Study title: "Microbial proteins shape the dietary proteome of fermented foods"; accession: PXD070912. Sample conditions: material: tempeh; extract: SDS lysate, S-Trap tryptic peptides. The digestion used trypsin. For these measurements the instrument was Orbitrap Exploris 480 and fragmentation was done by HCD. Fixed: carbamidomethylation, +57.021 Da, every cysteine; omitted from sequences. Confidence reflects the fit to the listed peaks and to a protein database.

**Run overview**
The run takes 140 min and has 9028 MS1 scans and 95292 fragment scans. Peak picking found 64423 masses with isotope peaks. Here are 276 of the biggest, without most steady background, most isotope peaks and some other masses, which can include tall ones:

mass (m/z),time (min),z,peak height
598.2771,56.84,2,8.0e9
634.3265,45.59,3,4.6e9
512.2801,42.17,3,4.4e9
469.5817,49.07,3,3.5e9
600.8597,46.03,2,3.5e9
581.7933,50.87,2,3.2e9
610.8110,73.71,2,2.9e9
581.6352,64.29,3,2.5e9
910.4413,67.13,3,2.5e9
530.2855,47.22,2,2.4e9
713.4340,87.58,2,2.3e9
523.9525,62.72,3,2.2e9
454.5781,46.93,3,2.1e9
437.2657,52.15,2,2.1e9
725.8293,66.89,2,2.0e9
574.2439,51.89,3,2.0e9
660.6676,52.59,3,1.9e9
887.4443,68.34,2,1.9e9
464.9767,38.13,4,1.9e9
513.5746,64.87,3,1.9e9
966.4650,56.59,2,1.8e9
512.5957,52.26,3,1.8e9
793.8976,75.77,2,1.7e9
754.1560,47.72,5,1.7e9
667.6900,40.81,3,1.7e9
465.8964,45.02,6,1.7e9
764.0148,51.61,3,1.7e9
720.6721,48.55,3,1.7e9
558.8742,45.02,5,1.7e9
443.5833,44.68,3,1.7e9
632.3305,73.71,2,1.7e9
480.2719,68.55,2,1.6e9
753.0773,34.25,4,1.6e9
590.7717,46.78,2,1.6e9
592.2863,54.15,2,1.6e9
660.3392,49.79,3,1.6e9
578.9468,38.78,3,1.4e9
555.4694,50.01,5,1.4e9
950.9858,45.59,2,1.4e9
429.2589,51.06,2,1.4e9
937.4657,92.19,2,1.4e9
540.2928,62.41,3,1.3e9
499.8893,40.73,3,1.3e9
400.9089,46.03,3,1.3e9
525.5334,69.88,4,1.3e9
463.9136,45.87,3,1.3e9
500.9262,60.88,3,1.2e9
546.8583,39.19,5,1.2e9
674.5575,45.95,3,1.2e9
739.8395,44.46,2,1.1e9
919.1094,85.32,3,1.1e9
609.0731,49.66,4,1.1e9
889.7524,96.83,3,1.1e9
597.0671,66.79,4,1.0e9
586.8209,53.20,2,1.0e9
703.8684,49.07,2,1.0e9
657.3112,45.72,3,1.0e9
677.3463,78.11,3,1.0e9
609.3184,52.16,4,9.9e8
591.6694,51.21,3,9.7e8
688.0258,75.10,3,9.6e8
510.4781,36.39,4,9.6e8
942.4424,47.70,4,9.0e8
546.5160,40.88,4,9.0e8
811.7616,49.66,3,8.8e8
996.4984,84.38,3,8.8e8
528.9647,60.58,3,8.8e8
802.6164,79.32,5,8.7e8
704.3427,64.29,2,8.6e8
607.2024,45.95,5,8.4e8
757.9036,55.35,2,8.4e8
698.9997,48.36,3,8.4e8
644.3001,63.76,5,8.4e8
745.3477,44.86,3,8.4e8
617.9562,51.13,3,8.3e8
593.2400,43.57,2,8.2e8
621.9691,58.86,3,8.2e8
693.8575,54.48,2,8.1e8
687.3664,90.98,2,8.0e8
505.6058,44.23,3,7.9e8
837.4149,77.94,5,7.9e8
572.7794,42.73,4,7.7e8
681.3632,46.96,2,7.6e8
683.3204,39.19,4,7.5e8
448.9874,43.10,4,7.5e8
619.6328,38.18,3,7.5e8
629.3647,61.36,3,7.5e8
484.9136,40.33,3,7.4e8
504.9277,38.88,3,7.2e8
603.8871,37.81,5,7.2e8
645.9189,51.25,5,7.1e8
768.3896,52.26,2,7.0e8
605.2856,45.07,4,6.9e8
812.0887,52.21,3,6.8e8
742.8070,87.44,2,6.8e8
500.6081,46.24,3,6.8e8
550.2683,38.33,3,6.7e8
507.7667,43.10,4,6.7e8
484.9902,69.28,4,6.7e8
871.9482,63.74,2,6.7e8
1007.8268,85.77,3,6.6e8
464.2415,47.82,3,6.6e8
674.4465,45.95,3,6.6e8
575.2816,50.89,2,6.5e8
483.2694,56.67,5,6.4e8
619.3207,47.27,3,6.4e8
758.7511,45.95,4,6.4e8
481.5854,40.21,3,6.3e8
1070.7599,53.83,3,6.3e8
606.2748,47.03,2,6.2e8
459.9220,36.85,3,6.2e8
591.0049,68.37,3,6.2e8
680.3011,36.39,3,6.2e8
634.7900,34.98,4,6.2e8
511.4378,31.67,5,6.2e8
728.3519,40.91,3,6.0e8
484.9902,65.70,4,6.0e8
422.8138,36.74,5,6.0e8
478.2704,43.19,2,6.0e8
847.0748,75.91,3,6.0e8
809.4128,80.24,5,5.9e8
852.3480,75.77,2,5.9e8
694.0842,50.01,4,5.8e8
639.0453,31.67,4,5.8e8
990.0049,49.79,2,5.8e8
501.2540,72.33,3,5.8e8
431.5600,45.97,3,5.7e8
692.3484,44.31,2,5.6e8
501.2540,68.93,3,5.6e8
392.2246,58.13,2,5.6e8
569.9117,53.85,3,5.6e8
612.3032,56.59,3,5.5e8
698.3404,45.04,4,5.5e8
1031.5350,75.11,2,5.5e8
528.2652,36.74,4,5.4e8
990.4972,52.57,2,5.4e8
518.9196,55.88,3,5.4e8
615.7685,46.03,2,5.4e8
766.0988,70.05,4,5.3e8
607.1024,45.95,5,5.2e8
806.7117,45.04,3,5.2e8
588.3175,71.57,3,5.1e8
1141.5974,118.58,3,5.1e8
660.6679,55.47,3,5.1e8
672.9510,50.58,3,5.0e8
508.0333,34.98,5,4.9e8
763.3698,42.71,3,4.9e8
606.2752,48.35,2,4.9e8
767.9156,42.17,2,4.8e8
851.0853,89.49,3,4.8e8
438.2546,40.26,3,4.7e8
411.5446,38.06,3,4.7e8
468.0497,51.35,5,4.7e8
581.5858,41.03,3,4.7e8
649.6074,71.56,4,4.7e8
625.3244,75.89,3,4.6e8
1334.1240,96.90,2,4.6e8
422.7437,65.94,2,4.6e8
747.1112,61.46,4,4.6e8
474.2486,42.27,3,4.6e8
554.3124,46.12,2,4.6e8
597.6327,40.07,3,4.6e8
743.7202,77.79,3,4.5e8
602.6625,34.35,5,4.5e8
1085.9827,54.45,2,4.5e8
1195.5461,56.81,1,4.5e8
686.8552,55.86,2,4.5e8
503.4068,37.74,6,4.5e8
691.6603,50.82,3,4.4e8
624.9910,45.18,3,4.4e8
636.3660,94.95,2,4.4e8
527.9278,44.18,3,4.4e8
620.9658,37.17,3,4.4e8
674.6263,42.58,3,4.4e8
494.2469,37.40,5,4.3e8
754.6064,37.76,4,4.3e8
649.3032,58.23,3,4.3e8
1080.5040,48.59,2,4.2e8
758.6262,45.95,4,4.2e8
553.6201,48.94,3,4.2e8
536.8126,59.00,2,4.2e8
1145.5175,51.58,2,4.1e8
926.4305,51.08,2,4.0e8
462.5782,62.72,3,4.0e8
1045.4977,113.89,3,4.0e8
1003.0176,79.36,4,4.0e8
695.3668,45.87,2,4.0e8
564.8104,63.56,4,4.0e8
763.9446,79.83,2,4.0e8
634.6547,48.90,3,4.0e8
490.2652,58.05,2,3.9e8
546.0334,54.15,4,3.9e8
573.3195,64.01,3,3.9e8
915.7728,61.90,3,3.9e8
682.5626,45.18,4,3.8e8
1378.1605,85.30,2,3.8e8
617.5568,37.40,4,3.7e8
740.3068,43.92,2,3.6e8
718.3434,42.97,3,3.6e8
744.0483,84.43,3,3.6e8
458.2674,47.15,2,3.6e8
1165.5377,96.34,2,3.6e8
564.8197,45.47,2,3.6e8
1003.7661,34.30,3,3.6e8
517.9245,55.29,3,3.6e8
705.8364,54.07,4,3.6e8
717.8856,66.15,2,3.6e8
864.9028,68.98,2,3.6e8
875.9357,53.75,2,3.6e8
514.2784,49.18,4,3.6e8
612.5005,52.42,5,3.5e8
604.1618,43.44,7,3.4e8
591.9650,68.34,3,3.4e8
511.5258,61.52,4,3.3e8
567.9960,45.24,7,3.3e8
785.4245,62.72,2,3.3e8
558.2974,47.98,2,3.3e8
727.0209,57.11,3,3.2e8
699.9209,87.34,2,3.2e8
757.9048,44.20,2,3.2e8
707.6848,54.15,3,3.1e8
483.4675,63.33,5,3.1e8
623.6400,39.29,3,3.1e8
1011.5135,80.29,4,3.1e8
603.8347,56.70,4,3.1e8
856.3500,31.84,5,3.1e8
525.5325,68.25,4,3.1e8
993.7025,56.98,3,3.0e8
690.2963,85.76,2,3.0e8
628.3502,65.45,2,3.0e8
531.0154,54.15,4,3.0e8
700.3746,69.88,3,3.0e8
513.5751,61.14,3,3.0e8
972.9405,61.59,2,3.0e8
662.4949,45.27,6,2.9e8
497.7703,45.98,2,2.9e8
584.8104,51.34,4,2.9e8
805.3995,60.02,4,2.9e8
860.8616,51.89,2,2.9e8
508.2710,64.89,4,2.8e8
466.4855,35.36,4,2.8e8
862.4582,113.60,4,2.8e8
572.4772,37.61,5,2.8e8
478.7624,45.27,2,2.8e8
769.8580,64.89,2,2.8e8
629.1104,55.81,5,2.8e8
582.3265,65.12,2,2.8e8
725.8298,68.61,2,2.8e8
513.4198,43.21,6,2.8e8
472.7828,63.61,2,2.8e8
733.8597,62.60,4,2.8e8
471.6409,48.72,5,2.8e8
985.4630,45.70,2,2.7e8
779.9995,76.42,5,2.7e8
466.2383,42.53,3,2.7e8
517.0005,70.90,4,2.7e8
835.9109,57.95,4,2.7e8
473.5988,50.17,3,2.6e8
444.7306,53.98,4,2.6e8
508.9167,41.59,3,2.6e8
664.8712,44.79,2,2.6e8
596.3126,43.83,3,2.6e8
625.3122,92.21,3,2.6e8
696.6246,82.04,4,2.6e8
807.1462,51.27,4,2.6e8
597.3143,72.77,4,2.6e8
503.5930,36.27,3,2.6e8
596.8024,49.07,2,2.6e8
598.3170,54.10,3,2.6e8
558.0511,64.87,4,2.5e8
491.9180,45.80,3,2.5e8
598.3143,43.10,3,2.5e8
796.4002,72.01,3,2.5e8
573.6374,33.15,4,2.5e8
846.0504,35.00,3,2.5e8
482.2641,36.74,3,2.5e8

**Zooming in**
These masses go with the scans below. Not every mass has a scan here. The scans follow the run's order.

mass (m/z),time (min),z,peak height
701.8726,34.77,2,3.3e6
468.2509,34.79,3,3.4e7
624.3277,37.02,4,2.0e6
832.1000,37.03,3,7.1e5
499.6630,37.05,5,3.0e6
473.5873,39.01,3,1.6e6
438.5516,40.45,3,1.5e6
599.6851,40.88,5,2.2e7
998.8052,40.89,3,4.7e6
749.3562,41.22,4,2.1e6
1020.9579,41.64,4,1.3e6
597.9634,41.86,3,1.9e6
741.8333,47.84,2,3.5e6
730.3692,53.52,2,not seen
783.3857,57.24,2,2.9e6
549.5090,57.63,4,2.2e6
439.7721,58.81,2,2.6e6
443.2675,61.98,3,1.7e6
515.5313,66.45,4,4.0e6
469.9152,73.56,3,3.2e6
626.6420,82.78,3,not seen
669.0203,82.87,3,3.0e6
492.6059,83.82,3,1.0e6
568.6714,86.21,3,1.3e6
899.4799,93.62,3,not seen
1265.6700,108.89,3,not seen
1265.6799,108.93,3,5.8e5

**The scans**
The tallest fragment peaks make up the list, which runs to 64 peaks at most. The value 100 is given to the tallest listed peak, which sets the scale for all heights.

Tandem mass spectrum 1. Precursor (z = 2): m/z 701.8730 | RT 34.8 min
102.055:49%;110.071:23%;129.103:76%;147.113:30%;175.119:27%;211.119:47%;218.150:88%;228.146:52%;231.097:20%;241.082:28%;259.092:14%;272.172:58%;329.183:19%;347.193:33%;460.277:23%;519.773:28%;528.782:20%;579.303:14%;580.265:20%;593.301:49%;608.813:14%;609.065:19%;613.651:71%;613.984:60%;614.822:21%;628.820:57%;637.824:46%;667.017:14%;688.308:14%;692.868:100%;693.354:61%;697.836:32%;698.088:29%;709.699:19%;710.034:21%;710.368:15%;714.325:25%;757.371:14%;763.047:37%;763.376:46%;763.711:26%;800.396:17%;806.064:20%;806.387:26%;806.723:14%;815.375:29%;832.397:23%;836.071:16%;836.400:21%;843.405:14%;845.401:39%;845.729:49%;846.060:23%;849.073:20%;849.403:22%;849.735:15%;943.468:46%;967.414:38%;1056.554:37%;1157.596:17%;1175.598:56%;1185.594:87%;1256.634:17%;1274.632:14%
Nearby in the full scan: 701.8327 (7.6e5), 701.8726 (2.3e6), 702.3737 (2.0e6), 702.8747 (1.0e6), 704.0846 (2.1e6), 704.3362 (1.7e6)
Peptide call: ARPMEETKLEAK
Assignment confidence: high
Fragment assignments: 692.868 prec-H2O++; 218.150 y2+; 1185.594 b10+; 129.103 y1-H2O+; 693.354 prec-NH3++; 628.820 b11++; 1175.598 y10+; 228.146 b2+; 593.301 b10++; 102.055 Imm-E; 211.119 b2-NH3+; 943.468 b8+; 1056.554 b9+; 347.193 y3+; 147.113 y1+; 815.375 b7+; 241.082 int. EE-H2O; 519.773 b9-H2O++; 714.325 b6+; 460.277 y4+; 528.782 b9++; 231.097 int. ET; 329.183 y3-H2O+; 1256.634 b11+; 1157.596 y10-H2O+; 579.303 y10-H2O++; 259.092 int. EE

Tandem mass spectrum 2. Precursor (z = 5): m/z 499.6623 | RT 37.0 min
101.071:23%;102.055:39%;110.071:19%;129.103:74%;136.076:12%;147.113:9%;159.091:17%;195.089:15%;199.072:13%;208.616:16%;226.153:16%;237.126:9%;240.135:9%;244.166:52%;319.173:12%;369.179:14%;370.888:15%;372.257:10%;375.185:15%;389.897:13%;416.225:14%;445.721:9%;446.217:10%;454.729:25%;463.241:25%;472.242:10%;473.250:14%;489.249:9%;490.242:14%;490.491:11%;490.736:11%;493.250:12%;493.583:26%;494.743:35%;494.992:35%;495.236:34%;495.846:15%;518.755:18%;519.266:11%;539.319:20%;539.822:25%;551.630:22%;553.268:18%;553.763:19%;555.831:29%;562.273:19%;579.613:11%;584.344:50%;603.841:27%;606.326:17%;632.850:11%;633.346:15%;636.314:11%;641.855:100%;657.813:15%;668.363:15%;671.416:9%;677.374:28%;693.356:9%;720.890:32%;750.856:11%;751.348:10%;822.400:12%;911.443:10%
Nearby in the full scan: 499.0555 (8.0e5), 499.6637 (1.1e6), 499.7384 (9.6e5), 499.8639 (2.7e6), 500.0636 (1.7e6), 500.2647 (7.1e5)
Peptide call: QTKPPASESQSADGPVDKDAIKPK
Assignment confidence: fairly high
Fragment assignments: 641.855 y12++; 129.103 y1-H2O+; 244.166 y2+; 584.344 y11++; 102.055 Imm-E; 720.890 y14++; 555.831 y10++; 677.374 y13++; 454.729 b9-H2O++; 101.071 a1+; 562.273 b11-H2O++; 518.755 b10-H2O++; 606.326 b6-NH3+; 226.153 y2-H2O+; 633.346 y12-NH3++; 668.363 y13-H2O++; 370.888 y10+++; 369.179 int. DGPV; 389.897 y11+++; 822.400 b8-NH3+; 632.850 y12-H2O++; 372.257 y3+; 671.416 y6+; 147.113 y1+; 693.356 b7-NH3+

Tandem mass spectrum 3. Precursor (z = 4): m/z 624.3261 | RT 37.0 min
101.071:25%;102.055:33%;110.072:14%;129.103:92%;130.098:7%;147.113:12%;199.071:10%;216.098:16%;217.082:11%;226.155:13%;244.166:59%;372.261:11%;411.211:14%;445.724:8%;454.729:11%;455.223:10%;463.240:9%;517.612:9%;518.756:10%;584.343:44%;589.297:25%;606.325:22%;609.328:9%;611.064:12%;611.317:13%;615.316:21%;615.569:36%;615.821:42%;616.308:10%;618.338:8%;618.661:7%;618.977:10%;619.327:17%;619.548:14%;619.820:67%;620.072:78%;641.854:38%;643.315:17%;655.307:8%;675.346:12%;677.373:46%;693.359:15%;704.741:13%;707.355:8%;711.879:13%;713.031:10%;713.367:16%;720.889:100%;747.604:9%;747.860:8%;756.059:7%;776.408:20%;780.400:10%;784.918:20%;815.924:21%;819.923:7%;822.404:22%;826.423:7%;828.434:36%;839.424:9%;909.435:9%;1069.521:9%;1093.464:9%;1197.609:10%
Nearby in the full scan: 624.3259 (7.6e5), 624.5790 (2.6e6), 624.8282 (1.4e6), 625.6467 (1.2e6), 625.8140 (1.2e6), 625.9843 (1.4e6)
The same neutral mass as scan 2, at another charge and at about the same time. The peaks in common include that scan's y1+, y2+, y3+, y11++, y12++, y13++ and y14++.
Peptide call: QTKPPASESQSADGPVDKDAIKPK
Assignment confidence: fairly high
Fragment assignments: 720.889 y14++; 129.103 y1-H2O+; 620.072 prec-NH3++++; 619.820 prec-H2O++++; 244.166 y2+; 677.373 y13++; 584.343 y11++; 641.854 y12++; 828.434 y16++; 102.055 Imm-E; 101.071 a1+; 606.325 b6-NH3+; 822.404 b8-NH3+; 784.918 y15++; 776.408 y15-NH3++; 216.098 int. SQ; 713.367 y21+++ 13C; 693.359 b7-NH3+; 411.211 b8-H2O++; 226.155 y2-H2O+; 711.879 y14-H2O++; 147.113 y1+; 454.729 b9-H2O++; 372.261 y3+; 217.082 int. SE; 199.071 int. SE-H2O; 518.756 b10-H2O++; 455.223 b9-NH3++; 713.031 y21+++; 839.424 b8+; 909.435 b9-NH3+; 655.307 b13-H2O++; 819.923 y16-NH3++

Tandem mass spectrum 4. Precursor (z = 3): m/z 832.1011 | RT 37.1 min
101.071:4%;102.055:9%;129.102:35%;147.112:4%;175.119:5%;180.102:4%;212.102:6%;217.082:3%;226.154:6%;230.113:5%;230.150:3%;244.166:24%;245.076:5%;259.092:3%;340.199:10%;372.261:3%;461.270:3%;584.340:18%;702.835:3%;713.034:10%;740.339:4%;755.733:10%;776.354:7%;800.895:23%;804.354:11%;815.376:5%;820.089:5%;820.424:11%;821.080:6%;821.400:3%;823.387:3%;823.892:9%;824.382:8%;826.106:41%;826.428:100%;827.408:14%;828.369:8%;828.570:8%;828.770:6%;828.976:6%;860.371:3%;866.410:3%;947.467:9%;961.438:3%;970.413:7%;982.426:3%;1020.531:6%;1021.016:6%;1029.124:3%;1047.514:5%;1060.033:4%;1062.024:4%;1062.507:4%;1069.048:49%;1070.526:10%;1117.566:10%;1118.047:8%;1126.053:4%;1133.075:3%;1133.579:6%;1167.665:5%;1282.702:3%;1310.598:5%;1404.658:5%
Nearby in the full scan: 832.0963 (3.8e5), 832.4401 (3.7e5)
The same neutral mass as scan 3, at another charge and at about the same time. Recurring here: that scan's y1+, y2+, y3+, y11++ and y21+++.
Peptide call: QTKPPASESQSADGPVDKDAIKPK
Assignment confidence: fairly high
Fragment assignments: 826.428 prec-NH3+++; 1069.048 y21++; 826.106 prec-H2O+++; 129.102 y1-H2O+; 244.166 y2+; 584.340 y11++; 713.034 y21+++; 1117.566 b22-NH3++; 755.733 y22+++; 340.199 b3-H2O+; 102.055 Imm-E; 226.154 y2-H2O+; 1020.531 y20++; 1133.579 y22++ 13C; 212.102 b2-H2O+; 230.113 b2+; 1167.665 y11+; 1310.598 b13-NH3+; 1060.033 y21-H2O++; 1062.024 b21++; 1126.053 b22++; 147.112 y1+; 101.071 a1+; 372.261 y3+; 230.150 int. TK; 821.400 b8-H2O+; 1282.702 y12+; 1133.075 y22++; 217.082 int. SE; 961.438 b19-NH3++

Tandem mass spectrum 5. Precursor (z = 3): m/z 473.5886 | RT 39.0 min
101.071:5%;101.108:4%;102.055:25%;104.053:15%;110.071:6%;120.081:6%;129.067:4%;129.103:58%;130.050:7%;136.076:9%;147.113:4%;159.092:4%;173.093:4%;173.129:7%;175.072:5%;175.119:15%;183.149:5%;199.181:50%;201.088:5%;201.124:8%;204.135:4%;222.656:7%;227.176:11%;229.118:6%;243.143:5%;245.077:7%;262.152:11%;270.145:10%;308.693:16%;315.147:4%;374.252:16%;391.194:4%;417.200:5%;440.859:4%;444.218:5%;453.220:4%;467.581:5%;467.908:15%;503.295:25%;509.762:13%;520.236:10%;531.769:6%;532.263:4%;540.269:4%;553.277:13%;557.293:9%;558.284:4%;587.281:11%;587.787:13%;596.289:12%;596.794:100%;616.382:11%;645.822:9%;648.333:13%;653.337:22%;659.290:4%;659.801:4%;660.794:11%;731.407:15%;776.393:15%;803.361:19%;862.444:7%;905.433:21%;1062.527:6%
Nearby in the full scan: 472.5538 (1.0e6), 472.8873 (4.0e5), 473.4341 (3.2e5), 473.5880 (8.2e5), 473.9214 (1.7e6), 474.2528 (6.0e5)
Peptide call: KVEAEMDLEAKR
Assignment confidence: fairly high
Fragment assignments: 102.055 Imm-E; 503.295 y4+; 803.361 b7+; 374.252 y3+; 308.693 y5++; 104.053 Imm-M; 175.119 y1+; 731.407 y6+; 467.908 prec-NH3+++; 587.787 y10-H2O++ 13C; 596.289 y10++; 587.281 y10-H2O++; 616.382 y5+; 270.145 b5-H2O++; 645.822 y11++; 557.293 b5+; 862.444 y7+; 531.769 y9++; 1062.527 y9+; 243.143 y4-H2O++; 467.581 prec-H2O+++; 540.269 b5-NH3+; 101.108 a1+
Likely co-fragmented peptide: IISSIEQKEESR/3 at m/z 473.59, with 227.176 b2+; 262.152 y2+; 391.194 y3+; 520.236 y4+; 648.333 y5+; 776.393 y6+; 905.433 y7+

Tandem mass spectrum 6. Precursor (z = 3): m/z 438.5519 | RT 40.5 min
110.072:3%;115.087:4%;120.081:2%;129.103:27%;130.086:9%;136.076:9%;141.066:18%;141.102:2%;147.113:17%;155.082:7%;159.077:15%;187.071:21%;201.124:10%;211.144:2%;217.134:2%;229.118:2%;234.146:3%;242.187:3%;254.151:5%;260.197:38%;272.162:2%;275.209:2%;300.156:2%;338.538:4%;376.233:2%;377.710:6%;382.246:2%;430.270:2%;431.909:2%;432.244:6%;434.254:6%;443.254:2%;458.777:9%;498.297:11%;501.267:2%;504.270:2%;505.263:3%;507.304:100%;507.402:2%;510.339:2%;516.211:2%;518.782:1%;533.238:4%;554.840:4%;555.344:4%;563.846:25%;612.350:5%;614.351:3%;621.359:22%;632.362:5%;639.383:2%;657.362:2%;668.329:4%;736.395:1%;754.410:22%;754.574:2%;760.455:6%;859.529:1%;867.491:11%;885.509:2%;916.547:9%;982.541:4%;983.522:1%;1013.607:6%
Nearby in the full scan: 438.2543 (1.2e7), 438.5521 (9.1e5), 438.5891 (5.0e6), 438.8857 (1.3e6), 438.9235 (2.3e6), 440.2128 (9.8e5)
Peptide call: PASYNLYDDKK
Assignment confidence: medium
Fragment assignments: 129.103 y1-H2O+; 147.113 y1+; 136.076 Imm-Y; 130.086 y1-NH3+; 533.238 b5+; 668.329 y5+; 505.263 y4+; 275.209 y2+; 516.211 b5-NH3+; 141.102 a2+

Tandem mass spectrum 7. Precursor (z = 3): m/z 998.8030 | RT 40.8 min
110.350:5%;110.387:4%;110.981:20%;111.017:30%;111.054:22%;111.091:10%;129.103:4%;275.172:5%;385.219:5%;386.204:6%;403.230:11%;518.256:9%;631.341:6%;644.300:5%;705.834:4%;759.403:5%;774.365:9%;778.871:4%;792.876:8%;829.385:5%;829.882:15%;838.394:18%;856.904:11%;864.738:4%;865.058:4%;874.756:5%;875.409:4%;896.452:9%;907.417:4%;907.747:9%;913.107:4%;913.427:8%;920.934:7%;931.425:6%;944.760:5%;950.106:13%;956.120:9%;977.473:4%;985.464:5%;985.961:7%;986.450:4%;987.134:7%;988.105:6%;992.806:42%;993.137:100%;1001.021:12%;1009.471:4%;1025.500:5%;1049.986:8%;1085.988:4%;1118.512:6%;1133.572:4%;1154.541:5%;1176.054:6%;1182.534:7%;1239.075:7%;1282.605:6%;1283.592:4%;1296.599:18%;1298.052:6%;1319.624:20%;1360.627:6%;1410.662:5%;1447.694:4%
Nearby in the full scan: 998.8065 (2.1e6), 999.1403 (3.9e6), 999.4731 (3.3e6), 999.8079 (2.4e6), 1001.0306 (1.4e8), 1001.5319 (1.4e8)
Peptide call: EKDRDFSVGVADQHQQEEHQLDQQK
Assignment confidence: high
Fragment assignments: 993.137 prec-NH3+++; 992.806 prec-H2O+++; 1319.624 b12+; 1296.599 b22++; 838.394 y13++; 829.882 y13-NH3++; 856.904 b15++; 403.230 y3+; 518.256 y4+; 896.452 y7+; 774.365 y12++; 792.876 b14++; 1049.986 b18++; 985.961 b17++ 13C; 1239.075 b21++; 920.934 b16++; 1182.534 b20++; 1360.627 b23++; 1118.512 b19++; 1282.605 y10+; 386.204 y3-NH3+; 1176.054 y20++; 631.341 y5+; 931.425 y15++; 829.385 y13-H2O++; 759.403 y6+; 985.464 b17++; 385.219 y3-H2O+; 644.300 b5+; 1025.500 y8+; 1154.541 y9+; 1410.662 y11+; 275.172 y2+; 1133.572 b10+; 1009.471 y17++; 129.103 y1-H2O+; 1447.694 b13+; 705.834 y11++; 977.473 b8+

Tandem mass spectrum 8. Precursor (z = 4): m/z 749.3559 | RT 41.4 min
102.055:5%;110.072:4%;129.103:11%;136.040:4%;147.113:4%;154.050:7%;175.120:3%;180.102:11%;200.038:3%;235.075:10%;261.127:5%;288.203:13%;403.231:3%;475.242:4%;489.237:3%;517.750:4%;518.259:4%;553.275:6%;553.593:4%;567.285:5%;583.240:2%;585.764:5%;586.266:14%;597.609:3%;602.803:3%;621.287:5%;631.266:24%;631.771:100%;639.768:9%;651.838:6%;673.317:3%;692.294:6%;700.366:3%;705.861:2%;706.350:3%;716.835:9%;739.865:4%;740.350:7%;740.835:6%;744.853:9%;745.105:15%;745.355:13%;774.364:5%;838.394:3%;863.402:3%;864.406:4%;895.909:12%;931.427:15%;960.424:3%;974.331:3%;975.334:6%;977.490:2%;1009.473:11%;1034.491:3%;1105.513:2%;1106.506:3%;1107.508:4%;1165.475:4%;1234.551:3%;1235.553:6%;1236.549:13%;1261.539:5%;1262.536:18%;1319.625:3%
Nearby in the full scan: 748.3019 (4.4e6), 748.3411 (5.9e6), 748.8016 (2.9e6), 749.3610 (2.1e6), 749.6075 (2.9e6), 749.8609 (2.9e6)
The same neutral mass as scan 7, at another charge. Shared peaks include that scan's b12+, y3+, y4+, y12++, y13++, y15++ and y17++.
Peptide call: EKDRDFSVGVADQHQQEEHQLDQQK
Assignment confidence: fairly high
Fragment assignments: 745.105 prec-NH3++++; 931.427 y15++; 745.355 prec-NH3++++ 13C; 895.909 y14++; 129.103 y1-H2O+; 1009.473 y17++; 744.853 prec-H2O++++; 567.285 b10++; 621.287 y15+++; 774.364 y12++; 102.055 a1+; 518.259 y4+; 517.750 b9++; 147.113 y1+; 110.072 Imm-H; 1034.491 b9+; 597.609 y14+++; 673.317 y17+++; 838.394 y13++; 1319.625 b12+; 489.237 b8++; 602.803 b11++; 403.231 y3+

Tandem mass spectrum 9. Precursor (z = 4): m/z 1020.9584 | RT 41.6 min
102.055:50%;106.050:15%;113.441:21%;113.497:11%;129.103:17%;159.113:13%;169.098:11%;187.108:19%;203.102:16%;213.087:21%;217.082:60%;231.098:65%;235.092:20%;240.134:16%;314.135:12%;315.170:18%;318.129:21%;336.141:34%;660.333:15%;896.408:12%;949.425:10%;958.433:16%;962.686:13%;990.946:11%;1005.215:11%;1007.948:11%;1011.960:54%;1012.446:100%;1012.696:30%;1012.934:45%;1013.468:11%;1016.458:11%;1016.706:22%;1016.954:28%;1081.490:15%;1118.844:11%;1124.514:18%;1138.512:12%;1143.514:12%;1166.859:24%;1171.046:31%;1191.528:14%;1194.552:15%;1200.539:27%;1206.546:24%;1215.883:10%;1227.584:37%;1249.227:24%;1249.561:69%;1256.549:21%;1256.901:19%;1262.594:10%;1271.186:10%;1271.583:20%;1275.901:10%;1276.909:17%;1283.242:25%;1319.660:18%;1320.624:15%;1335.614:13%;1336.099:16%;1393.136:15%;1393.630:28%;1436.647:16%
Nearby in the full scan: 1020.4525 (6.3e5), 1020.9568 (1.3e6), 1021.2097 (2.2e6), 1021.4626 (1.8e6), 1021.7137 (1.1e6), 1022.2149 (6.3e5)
Peptide call: VSAGPGPAKPEQEAPQEEHGNTEISEDSKQNEGSTETES
Assignment confidence: fairly high
Fragment assignments: 1249.561 b36+++ 13C; 217.082 y2-H2O+; 102.055 Imm-E; 1227.584 b24++; 336.141 y3+; 1171.046 b23++; 1016.954 prec-NH3++++ 13C; 1393.630 b27++ 13C; 1249.227 b36+++; 1016.706 prec-NH3++++; 318.129 y3-H2O+; 235.092 y2+; 187.108 b2+; 1124.514 b32+++; 315.170 b4+; 1319.660 b14+; 240.134 b3-H2O+; 1436.647 b28++; 106.050 y1+; 660.333 b14++; 1081.490 b31+++; 1393.136 b27++; 1335.614 b26++; 159.113 a2+; 1143.514 b33+++; 1016.458 prec-H2O++++; 169.098 b2-H2O+; 1262.594 b25-NH3++

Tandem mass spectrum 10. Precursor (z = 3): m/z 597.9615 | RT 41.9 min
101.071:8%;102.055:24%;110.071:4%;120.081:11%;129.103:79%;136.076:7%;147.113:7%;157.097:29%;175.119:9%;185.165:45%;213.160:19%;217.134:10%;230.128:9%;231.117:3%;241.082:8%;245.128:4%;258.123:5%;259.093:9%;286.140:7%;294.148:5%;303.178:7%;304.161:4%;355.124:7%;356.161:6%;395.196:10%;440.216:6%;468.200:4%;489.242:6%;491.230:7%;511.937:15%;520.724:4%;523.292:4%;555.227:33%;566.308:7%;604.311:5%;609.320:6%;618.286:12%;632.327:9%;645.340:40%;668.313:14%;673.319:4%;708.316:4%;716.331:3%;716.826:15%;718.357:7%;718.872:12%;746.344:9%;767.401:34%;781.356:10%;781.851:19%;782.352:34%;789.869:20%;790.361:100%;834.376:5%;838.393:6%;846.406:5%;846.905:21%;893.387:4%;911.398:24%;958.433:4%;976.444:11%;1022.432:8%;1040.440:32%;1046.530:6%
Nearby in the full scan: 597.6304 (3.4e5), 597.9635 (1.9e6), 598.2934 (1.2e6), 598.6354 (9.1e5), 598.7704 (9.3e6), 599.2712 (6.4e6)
Peptide call: VLFSREEGQQQ(+0.98)GEQR
Assignment confidence: fairly high
Fragment assignments: 790.361 y13++; 185.165 a2+; 782.352 y13-NH3++ 13C; 102.055 Imm-E; 846.905 y14++; 781.851 y13-NH3++; 213.160 b2+; 716.826 y12++; 618.286 y5+; 120.081 Imm-F; 781.356 y13-H2O++; 175.119 y1+; 746.344 y6+; 101.071 Imm-Q; 303.178 y2+; 1046.530 b9+; 489.242 y4+; 838.393 y14-NH3++; 245.128 y4++; 708.316 y12-NH3++

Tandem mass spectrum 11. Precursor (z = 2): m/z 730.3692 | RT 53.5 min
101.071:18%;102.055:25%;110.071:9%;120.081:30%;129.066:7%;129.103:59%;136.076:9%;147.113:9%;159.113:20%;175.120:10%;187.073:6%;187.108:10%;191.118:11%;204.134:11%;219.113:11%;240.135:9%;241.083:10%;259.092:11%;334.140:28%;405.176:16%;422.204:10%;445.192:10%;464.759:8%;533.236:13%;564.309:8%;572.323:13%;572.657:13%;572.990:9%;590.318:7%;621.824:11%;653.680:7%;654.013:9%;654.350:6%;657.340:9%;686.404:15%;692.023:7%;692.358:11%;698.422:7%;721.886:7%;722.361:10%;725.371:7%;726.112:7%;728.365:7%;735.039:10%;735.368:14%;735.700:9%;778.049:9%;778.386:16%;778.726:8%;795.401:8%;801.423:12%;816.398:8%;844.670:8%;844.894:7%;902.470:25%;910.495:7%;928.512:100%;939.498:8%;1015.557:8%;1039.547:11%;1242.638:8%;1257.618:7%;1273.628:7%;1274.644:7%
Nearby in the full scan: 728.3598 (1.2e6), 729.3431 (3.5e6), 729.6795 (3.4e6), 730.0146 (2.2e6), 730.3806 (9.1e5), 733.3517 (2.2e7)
Peptide call: SVEEITQQQLER
Assignment confidence: medium
Fragment assignments: 902.470 y7+; 102.055 Imm-E; 159.113 a2+; 101.071 Imm-Q; 801.423 y6+; 187.108 b2+; 175.120 y1+; 445.192 b4+; 1015.557 y8+; 1273.628 y10+

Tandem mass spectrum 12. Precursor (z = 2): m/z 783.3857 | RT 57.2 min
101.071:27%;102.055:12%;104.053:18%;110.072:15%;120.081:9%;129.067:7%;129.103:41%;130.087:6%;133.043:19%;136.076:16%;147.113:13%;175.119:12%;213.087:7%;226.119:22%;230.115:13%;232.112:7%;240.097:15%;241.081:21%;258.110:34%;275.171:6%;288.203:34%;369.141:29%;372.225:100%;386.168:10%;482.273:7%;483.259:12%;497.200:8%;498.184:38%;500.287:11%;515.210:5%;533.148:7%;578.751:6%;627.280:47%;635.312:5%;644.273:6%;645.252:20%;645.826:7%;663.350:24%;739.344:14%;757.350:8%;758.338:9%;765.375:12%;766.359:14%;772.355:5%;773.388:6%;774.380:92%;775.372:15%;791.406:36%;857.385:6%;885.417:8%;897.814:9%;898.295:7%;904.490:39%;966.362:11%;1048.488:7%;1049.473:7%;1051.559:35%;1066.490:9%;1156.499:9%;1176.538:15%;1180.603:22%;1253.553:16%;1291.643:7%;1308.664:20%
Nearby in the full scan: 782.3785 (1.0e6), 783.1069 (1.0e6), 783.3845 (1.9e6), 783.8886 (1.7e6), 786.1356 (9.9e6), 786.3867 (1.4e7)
Peptide call: QEQEFLQYQPQK
Assignment confidence: high
Fragment assignments: 372.225 y3+; 774.380 prec-H2O++; 129.103 y1-H2O+; 904.490 y7+; 498.184 b4-NH3+; 791.406 y6+; 1051.559 y8+; 258.110 b2+; 369.141 b3-NH3+; 101.071 a1+; 663.350 y5+; 226.119 int. QP; 1180.603 y9+; 241.081 b2-NH3+; 1308.664 y10+; 645.252 b5-NH3+; 136.076 Imm-Y; 240.097 b2-H2O+; 1176.538 b9-H2O+; 230.115 a2+; 147.113 y1+; 102.055 Imm-E; 483.259 y4-NH3+; 500.287 y4+; 386.168 b3+; 758.338 b6-NH3+; 120.081 Imm-F; 1066.490 b8+; 885.417 b7-H2O+; 497.200 b4-H2O+; 757.350 b6-H2O+; 482.273 y4-H2O+; 645.826 y10-H2O++; 1291.643 y10-NH3+; 130.087 y1-NH3+; 275.171 y2+; 644.273 b5-H2O+; 515.210 b4+

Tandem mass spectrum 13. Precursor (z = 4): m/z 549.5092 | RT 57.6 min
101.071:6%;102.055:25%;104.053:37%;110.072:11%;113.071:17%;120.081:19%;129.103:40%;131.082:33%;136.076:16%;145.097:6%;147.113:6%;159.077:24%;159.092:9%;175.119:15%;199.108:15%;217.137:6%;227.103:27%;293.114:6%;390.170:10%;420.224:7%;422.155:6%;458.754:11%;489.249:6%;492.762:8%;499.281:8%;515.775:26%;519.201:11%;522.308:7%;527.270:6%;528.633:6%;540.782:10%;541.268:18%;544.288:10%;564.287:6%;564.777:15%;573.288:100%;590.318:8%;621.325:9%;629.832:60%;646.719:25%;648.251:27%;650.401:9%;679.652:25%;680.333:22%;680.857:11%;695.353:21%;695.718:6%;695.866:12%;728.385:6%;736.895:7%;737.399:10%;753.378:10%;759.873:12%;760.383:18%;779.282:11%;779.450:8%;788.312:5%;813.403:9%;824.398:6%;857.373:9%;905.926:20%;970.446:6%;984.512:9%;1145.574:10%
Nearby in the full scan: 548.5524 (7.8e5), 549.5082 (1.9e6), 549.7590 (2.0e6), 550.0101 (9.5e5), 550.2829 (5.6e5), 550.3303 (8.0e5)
Peptide call: GTPEYEEMIN(+0.98)NHEKAYLR
Assignment confidence: fairly high
Fragment assignments: 573.288 y9++; 629.832 y10++; 104.053 Imm-M; 131.082 a2+; 648.251 int. PEYEE; 227.103 int. PE; 515.775 y8++; 679.652 y16+++; 102.055 Imm-E; 159.077 b2+; 695.353 y11++; 905.926 y14++; 136.076 Imm-Y; 199.108 int. TP; 564.777 y9-NH3++; 175.119 y1+; 759.873 y12++; 458.754 y7++; 110.072 Imm-H; 390.170 int. PEY; 1145.574 y9+; 650.401 y5+; 621.325 y10-NH3++; 779.450 y6+; 522.308 y4+; 420.224 y10+++; 564.287 y9-H2O++; 422.155 int. EYE; 970.446 y15++; 824.398 y13++; 293.114 int. EY; 788.312 b7-H2O+

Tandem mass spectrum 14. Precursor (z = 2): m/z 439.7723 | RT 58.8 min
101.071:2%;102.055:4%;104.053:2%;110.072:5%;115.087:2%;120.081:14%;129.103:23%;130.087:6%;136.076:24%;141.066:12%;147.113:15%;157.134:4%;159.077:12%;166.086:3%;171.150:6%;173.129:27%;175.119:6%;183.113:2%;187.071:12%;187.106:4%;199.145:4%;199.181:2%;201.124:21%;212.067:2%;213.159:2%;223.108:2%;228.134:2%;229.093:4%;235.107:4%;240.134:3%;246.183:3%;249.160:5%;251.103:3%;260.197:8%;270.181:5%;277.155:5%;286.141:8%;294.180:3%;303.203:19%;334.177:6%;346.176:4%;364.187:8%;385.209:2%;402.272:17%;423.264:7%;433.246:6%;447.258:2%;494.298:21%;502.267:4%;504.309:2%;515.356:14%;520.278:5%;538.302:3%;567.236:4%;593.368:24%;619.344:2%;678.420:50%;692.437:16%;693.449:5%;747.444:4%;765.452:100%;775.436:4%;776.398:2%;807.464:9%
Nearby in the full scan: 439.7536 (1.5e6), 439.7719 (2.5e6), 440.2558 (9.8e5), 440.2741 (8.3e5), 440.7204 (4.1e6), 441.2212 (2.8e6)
Peptide call: ISYLVGVK
Assignment confidence: high
Fragment assignments: 765.452 y7+; 678.420 y6+; 173.129 a2+; 136.076 Imm-Y; 129.103 y1-H2O+; 201.124 b2+; 303.203 y3+; 402.272 y4+; 147.113 y1+; 515.356 y5+; 364.187 b3+; 130.087 y1-NH3+; 433.246 int. YLVG; 277.155 int. YL; 249.160 int. YL-CO; 270.181 int. LVG; 747.444 y7-H2O+; 346.176 b3-H2O+; 251.103 int. SY; 246.183 y2+; 183.113 b2-H2O+; 223.108 int. SY-CO; 213.159 int. LV

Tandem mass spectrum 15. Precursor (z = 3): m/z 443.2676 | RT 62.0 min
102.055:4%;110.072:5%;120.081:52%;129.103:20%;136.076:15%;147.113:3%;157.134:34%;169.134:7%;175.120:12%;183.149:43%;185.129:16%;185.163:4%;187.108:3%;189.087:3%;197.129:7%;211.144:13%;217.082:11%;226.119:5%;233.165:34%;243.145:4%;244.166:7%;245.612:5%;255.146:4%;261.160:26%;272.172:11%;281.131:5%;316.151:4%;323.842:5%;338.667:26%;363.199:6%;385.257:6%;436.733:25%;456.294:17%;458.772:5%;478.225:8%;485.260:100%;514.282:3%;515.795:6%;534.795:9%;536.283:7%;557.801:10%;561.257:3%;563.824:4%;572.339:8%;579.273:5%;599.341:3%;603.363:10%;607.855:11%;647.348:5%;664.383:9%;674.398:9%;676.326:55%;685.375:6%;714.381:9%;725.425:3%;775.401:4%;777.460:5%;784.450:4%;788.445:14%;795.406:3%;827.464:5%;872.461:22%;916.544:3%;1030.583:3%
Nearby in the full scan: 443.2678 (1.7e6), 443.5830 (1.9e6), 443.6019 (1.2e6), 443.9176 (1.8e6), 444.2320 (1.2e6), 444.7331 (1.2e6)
Peptide call: LALNKNAFALPR
Assignment confidence: high
Fragment assignments: 120.081 Imm-F; 157.134 a2+; 456.294 y4+; 185.129 b2+; 788.445 y7+; 175.120 y1+; 607.855 y11++; 272.172 y2+; 603.363 y5+; 674.398 y6+; 572.339 y10++; 385.257 y3+; 515.795 y9++; 458.772 y8++; 563.824 y10-NH3++; 255.146 y2-NH3+; 599.341 y11-NH3++; 916.544 y8+; 1030.583 y9+; 725.425 b7+
Likely co-fragmented peptide: THHNAVSSYIKDVFR/4 at m/z 444.23, with 536.283 y4+; 561.257 b5+; 664.383 y5+; 777.460 y6+

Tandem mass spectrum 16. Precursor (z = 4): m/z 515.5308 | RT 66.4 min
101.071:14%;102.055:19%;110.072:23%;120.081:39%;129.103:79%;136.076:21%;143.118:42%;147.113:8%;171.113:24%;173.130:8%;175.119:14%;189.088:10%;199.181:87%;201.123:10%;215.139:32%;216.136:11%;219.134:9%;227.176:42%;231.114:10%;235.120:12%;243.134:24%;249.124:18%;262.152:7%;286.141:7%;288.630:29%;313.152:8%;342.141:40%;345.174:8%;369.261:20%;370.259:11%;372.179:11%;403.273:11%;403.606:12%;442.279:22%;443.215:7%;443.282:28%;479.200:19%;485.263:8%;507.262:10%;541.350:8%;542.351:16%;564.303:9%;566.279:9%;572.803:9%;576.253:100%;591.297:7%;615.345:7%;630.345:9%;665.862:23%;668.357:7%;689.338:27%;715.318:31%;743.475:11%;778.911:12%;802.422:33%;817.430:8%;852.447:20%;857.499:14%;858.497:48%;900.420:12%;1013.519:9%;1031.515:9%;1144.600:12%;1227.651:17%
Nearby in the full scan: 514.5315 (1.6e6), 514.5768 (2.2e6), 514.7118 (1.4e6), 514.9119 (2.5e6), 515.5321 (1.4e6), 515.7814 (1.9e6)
Peptide call: ILEFNSKPNTLLLPHHAD
Assignment confidence: high
Fragment assignments: 576.253 y5+; 199.181 a2+; 227.176 b2+; 342.141 y3+; 120.081 Imm-F; 802.422 y7+; 215.139 int. TL; 288.630 y5++; 689.338 y6+; 243.134 int. LE; 110.072 Imm-H; 852.447 y15++; 479.200 y4+; 102.055 Imm-E; 1227.651 y11+; 778.911 y14++; 235.120 int. PH; 1144.600 b10+; 372.179 int. PHH; 216.136 int. SK; 572.803 b10++; 313.152 int. PNT; 345.174 y6++; 485.263 int. LPHH; 443.215 int. PHHA

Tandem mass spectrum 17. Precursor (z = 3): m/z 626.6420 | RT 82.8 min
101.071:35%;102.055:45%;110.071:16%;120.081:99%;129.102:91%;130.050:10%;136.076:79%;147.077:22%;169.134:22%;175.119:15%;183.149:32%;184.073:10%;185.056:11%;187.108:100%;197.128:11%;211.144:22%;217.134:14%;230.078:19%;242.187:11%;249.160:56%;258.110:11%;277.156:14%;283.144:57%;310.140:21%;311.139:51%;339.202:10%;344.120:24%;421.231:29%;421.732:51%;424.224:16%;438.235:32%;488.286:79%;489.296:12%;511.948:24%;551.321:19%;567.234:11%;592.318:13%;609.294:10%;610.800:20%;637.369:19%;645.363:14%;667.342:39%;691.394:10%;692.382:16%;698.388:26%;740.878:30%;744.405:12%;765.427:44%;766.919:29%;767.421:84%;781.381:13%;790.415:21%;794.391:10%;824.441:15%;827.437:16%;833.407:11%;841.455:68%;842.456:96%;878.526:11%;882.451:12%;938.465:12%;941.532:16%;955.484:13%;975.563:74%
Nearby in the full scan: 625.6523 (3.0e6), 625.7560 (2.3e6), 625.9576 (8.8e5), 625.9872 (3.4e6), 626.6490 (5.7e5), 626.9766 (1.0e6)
Peptide call: FYLAGNQEQEFLKYQ
Assignment confidence: high
Fragment assignments: 120.081 Imm-F; 136.076 Imm-Y; 283.144 a2+; 311.139 b2+; 102.055 Imm-E; 101.071 Imm-Q; 438.235 y3+; 698.388 y5+; 147.077 y1+; 310.140 y2+; 551.321 y4+; 827.437 y6+; 424.224 b3+; 955.484 y7+; 938.465 y7-NH3+; 794.391 b7+; 130.050 y1-NH3+

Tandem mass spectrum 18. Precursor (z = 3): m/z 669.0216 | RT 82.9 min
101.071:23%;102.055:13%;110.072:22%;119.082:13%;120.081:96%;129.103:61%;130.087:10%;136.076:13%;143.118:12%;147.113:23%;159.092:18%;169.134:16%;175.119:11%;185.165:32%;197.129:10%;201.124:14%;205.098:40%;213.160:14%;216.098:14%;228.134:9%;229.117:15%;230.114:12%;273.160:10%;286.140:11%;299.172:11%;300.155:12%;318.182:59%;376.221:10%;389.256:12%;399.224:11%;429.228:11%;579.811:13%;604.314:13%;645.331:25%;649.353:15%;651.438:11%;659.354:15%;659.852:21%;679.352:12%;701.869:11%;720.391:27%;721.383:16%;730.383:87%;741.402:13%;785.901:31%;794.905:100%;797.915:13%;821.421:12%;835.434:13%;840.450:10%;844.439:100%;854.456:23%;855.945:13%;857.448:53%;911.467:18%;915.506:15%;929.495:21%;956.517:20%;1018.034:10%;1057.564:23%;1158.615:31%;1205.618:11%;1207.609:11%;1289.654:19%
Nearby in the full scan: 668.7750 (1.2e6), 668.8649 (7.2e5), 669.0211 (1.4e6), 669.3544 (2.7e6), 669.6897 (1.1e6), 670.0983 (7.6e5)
Peptide call: FGIVEGLMTTVHATTATQK
Assignment confidence: high
Fragment assignments: 844.439 y16++; 794.905 y15++; 120.081 Imm-F; 730.383 y14++; 129.103 y1-H2O+; 318.182 b3+; 857.448 y8+; 205.098 b2+; 185.165 int. IV-CO; 785.901 y15-H2O++; 1158.615 y11+; 720.391 y7+; 645.331 y12++; 147.113 y1+; 1057.564 y10+; 101.071 Imm-Q; 110.072 Imm-H; 929.495 y18++; 956.517 y9+; 1289.654 y12+; 721.383 y14-H2O++; 649.353 y6+; 229.117 int. VE; 201.124 int. TV; 213.160 int. IV; 102.055 Imm-E; 579.811 y11++; 835.434 y16-H2O++; 300.155 int. EGL; 230.114 int. TQ; 399.224 int. GIVE; 286.140 int. VEG; 429.228 y8++; 701.869 y13++; 130.087 y1-NH3+; 376.221 y3+

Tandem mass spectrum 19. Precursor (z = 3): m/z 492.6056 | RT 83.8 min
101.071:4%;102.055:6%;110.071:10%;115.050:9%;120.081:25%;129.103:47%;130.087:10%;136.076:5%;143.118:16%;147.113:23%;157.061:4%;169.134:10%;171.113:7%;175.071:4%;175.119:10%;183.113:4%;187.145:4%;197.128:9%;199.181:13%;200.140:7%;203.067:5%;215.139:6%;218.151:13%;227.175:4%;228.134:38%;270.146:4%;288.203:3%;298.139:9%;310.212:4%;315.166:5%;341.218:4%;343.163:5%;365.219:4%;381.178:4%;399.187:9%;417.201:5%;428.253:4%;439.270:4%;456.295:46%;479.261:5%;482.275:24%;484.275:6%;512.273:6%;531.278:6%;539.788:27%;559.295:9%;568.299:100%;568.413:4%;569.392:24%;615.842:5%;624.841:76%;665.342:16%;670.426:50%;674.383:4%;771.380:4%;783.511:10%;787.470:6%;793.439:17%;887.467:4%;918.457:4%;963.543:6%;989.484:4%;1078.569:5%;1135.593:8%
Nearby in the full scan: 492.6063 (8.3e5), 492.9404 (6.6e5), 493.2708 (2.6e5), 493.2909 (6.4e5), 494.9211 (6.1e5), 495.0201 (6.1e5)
Peptide call: GGLLGDGIKWNFAK
Assignment confidence: high
Fragment assignments: 568.299 y10++; 624.841 y11++; 129.103 y1-H2O+; 228.134 b3+; 539.788 y9++; 120.081 Imm-F; 482.275 y8++; 147.113 y1+; 793.439 y6+; 665.342 y5+; 143.118 int. GL-CO; 199.181 int. LL-CO; 218.151 y2+; 130.087 y1-NH3+; 115.050 b2+; 559.295 y10-H2O++; 1135.593 y10+; 171.113 int. GL; 200.140 a3+; 531.278 y9-NH3++; 963.543 y8+; 615.842 y11-H2O++; 1078.569 y9+; 479.261 y4+; 343.163 int. LGDG; 183.113 y3++; 227.175 int. LL; 341.218 b4+; 365.219 y3+

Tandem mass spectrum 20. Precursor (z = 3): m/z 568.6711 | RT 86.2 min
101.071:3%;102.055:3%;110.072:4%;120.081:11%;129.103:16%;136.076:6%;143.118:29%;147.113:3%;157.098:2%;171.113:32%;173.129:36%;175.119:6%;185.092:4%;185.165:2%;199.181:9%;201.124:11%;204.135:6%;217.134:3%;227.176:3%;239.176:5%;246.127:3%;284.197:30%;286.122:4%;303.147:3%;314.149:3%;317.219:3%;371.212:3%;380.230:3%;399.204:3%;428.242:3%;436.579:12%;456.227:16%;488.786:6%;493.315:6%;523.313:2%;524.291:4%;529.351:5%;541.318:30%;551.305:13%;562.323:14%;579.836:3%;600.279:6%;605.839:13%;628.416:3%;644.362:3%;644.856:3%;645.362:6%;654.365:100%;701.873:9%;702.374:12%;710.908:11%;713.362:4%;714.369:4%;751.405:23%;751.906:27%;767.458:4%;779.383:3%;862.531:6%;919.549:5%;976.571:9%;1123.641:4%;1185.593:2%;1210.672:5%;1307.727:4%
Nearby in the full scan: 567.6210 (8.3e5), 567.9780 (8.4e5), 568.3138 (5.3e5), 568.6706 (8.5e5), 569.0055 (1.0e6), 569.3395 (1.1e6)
Peptide call: AVLLPSFGGPHVLQLR
Assignment confidence: high
Fragment assignments: 654.365 y12++; 171.113 b2+; 284.197 b3+; 143.118 a2+; 562.323 y10++; 605.839 y11++; 120.081 Imm-F; 710.908 y13++; 976.571 y9+; 199.181 int. LL-CO; 862.531 y7+; 488.786 y9++; 645.362 y12-H2O++; 175.119 y1+; 1210.672 y11+; 919.549 y8+; 529.351 y4+; 1123.641 y10+; 185.092 int. PS; 1307.727 y12+; 110.072 Imm-H; 227.176 int. LL; 101.071 Imm-Q; 628.416 y5+; 157.098 int. PS-CO

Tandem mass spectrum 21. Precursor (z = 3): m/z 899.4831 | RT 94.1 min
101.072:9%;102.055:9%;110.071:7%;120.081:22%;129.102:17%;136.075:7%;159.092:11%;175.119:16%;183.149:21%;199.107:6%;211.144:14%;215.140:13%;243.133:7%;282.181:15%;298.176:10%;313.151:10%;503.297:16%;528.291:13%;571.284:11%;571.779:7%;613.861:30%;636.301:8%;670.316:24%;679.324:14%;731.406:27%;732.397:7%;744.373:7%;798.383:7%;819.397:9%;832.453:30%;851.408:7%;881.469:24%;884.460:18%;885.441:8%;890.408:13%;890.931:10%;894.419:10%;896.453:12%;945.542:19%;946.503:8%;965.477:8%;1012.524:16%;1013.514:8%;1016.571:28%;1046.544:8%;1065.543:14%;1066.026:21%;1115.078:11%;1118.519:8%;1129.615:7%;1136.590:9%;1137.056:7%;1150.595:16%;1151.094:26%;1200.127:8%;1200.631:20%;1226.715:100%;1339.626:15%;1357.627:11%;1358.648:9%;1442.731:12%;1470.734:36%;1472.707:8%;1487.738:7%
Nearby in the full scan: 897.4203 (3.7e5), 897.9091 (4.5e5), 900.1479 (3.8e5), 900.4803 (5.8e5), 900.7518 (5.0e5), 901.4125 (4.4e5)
Peptide call: GFERPSPIQEESIPIALTGSDILAR
Assignment confidence: fairly high
Fragment assignments: 1226.715 y12+; 1470.734 b13+; 613.861 y12++; 832.453 y8+; 1016.571 y10+; 731.406 y7+; 670.316 b12-H2O++; 120.081 Imm-F; 183.149 int. PI-CO; 945.542 y9+; 884.460 b8+; 175.119 y1+; 1012.524 b9+; 1339.626 b12-H2O+; 282.181 int. PIA; 679.324 b12++; 211.144 int. PI; 215.140 int. LT; 1442.731 a13+; 571.284 b10++; 298.176 int. SPI; 101.072 Imm-Q; 102.055 Imm-E; 1046.544 b20-H2O++

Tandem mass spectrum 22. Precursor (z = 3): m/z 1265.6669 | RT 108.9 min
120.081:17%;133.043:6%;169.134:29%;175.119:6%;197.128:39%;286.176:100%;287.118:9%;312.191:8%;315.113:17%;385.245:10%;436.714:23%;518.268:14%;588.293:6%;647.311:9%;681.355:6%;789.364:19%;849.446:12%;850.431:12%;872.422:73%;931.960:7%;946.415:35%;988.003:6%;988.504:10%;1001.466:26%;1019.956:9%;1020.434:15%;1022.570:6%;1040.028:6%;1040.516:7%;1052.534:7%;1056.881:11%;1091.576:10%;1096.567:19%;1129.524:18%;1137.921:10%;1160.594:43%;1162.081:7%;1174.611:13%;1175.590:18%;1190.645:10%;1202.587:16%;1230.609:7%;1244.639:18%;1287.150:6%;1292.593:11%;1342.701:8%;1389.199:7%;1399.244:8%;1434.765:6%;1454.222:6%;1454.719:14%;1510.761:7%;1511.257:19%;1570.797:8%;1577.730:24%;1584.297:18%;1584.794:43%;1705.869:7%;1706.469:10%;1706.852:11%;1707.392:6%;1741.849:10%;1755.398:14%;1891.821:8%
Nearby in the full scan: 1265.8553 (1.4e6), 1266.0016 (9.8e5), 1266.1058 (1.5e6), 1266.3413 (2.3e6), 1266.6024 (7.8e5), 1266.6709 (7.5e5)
Peptide call: TPLPDLVTIHSPKEEEEYIQPAPVLAANDIEVPVA
Assignment confidence: fairly high
Fragment assignments: 286.176 y3+; 1160.594 b20++; 1584.794 b29++; 1096.567 b19++; 1244.639 b22++; 1755.398 b32++; 385.245 y4+; 1570.797 y29-H2O++; 1342.701 b24++; 312.191 b3+; 1399.244 b25++; 1705.869 b31++; 1040.028 b18++; 1434.765 b26++

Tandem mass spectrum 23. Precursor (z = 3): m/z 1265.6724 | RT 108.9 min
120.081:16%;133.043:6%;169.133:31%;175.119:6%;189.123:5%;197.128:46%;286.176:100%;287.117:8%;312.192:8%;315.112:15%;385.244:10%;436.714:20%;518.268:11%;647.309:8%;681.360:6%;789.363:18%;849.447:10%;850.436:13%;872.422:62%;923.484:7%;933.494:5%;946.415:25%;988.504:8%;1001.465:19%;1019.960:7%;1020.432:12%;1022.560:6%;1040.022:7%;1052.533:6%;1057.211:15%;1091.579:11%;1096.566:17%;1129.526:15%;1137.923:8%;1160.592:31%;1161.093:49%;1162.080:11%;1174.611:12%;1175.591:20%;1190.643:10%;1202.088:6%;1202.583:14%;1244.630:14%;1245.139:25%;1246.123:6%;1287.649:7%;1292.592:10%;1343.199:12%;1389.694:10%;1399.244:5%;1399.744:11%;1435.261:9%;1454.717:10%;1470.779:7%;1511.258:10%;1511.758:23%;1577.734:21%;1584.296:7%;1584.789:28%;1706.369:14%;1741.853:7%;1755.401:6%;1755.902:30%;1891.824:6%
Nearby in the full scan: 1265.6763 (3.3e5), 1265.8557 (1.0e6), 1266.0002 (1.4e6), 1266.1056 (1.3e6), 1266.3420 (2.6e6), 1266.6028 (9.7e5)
Same precursor as scan 22 and at about the same time. Recurring here: scan 22's b19++, b20++, b22++, b25++, b29++, b32++, y3+ and y4+.
Peptide call: TPLPDLVTIHSPKEEEEYIQPAPVLAANDIEVPVA
Assignment confidence: fairly high
Fragment assignments: 286.176 y3+; 1161.093 b20++ 13C; 1160.592 b20++; 1584.789 b29++; 1245.139 b22++ 13C; 1096.566 b19++; 1244.630 b22++; 1399.744 b25++ 13C; 385.244 y4+; 312.192 b3+; 1040.022 b18++; 1755.401 b32++; 1399.244 b25++; 189.123 y2+

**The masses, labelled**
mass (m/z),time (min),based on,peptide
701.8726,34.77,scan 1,ARPMEETKLEAK
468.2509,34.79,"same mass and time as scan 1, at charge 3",ARPMEETKLEAK
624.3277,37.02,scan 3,QTKPPASESQSADGPVDKDAIKPK
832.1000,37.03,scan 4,QTKPPASESQSADGPVDKDAIKPK
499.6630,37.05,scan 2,QTKPPASESQSADGPVDKDAIKPK
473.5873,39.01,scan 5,KVEAEMDLEAKR
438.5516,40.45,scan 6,PASYNLYDDKK (uncertain)
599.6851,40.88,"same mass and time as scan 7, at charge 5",EKDRDFSVGVADQHQQEEHQLDQQK
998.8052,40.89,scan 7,EKDRDFSVGVADQHQQEEHQLDQQK
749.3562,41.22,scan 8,EKDRDFSVGVADQHQQEEHQLDQQK
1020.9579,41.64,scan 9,VSAGPGPAKPEQEAPQEEHGNTEISEDSKQNEGSTETES
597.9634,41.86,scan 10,VLFSREEGQQQ(+0.98)GEQR
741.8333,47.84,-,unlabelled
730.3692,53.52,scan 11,SVEEITQQQLER (uncertain)
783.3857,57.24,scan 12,QEQEFLQYQPQK
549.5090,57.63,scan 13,GTPEYEEMIN(+0.98)NHEKAYLR
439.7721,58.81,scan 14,ISYLVGVK
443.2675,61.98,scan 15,LALNKNAFALPR
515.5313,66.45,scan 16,ILEFNSKPNTLLLPHHAD
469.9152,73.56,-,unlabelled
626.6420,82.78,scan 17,FYLAGNQEQEFLKYQ
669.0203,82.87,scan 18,FGIVEGLMTTVHATTATQK
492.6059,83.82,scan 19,GGLLGDGIKWNFAK
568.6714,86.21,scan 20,AVLLPSFGGPHVLQLR
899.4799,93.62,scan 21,GFERPSPIQEESIPIALTGSDILAR
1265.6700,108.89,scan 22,TPLPDLVTIHSPKEEEEYIQPAPVLAANDIEVPVA
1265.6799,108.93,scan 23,TPLPDLVTIHSPKEEEEYIQPAPVLAANDIEVPVA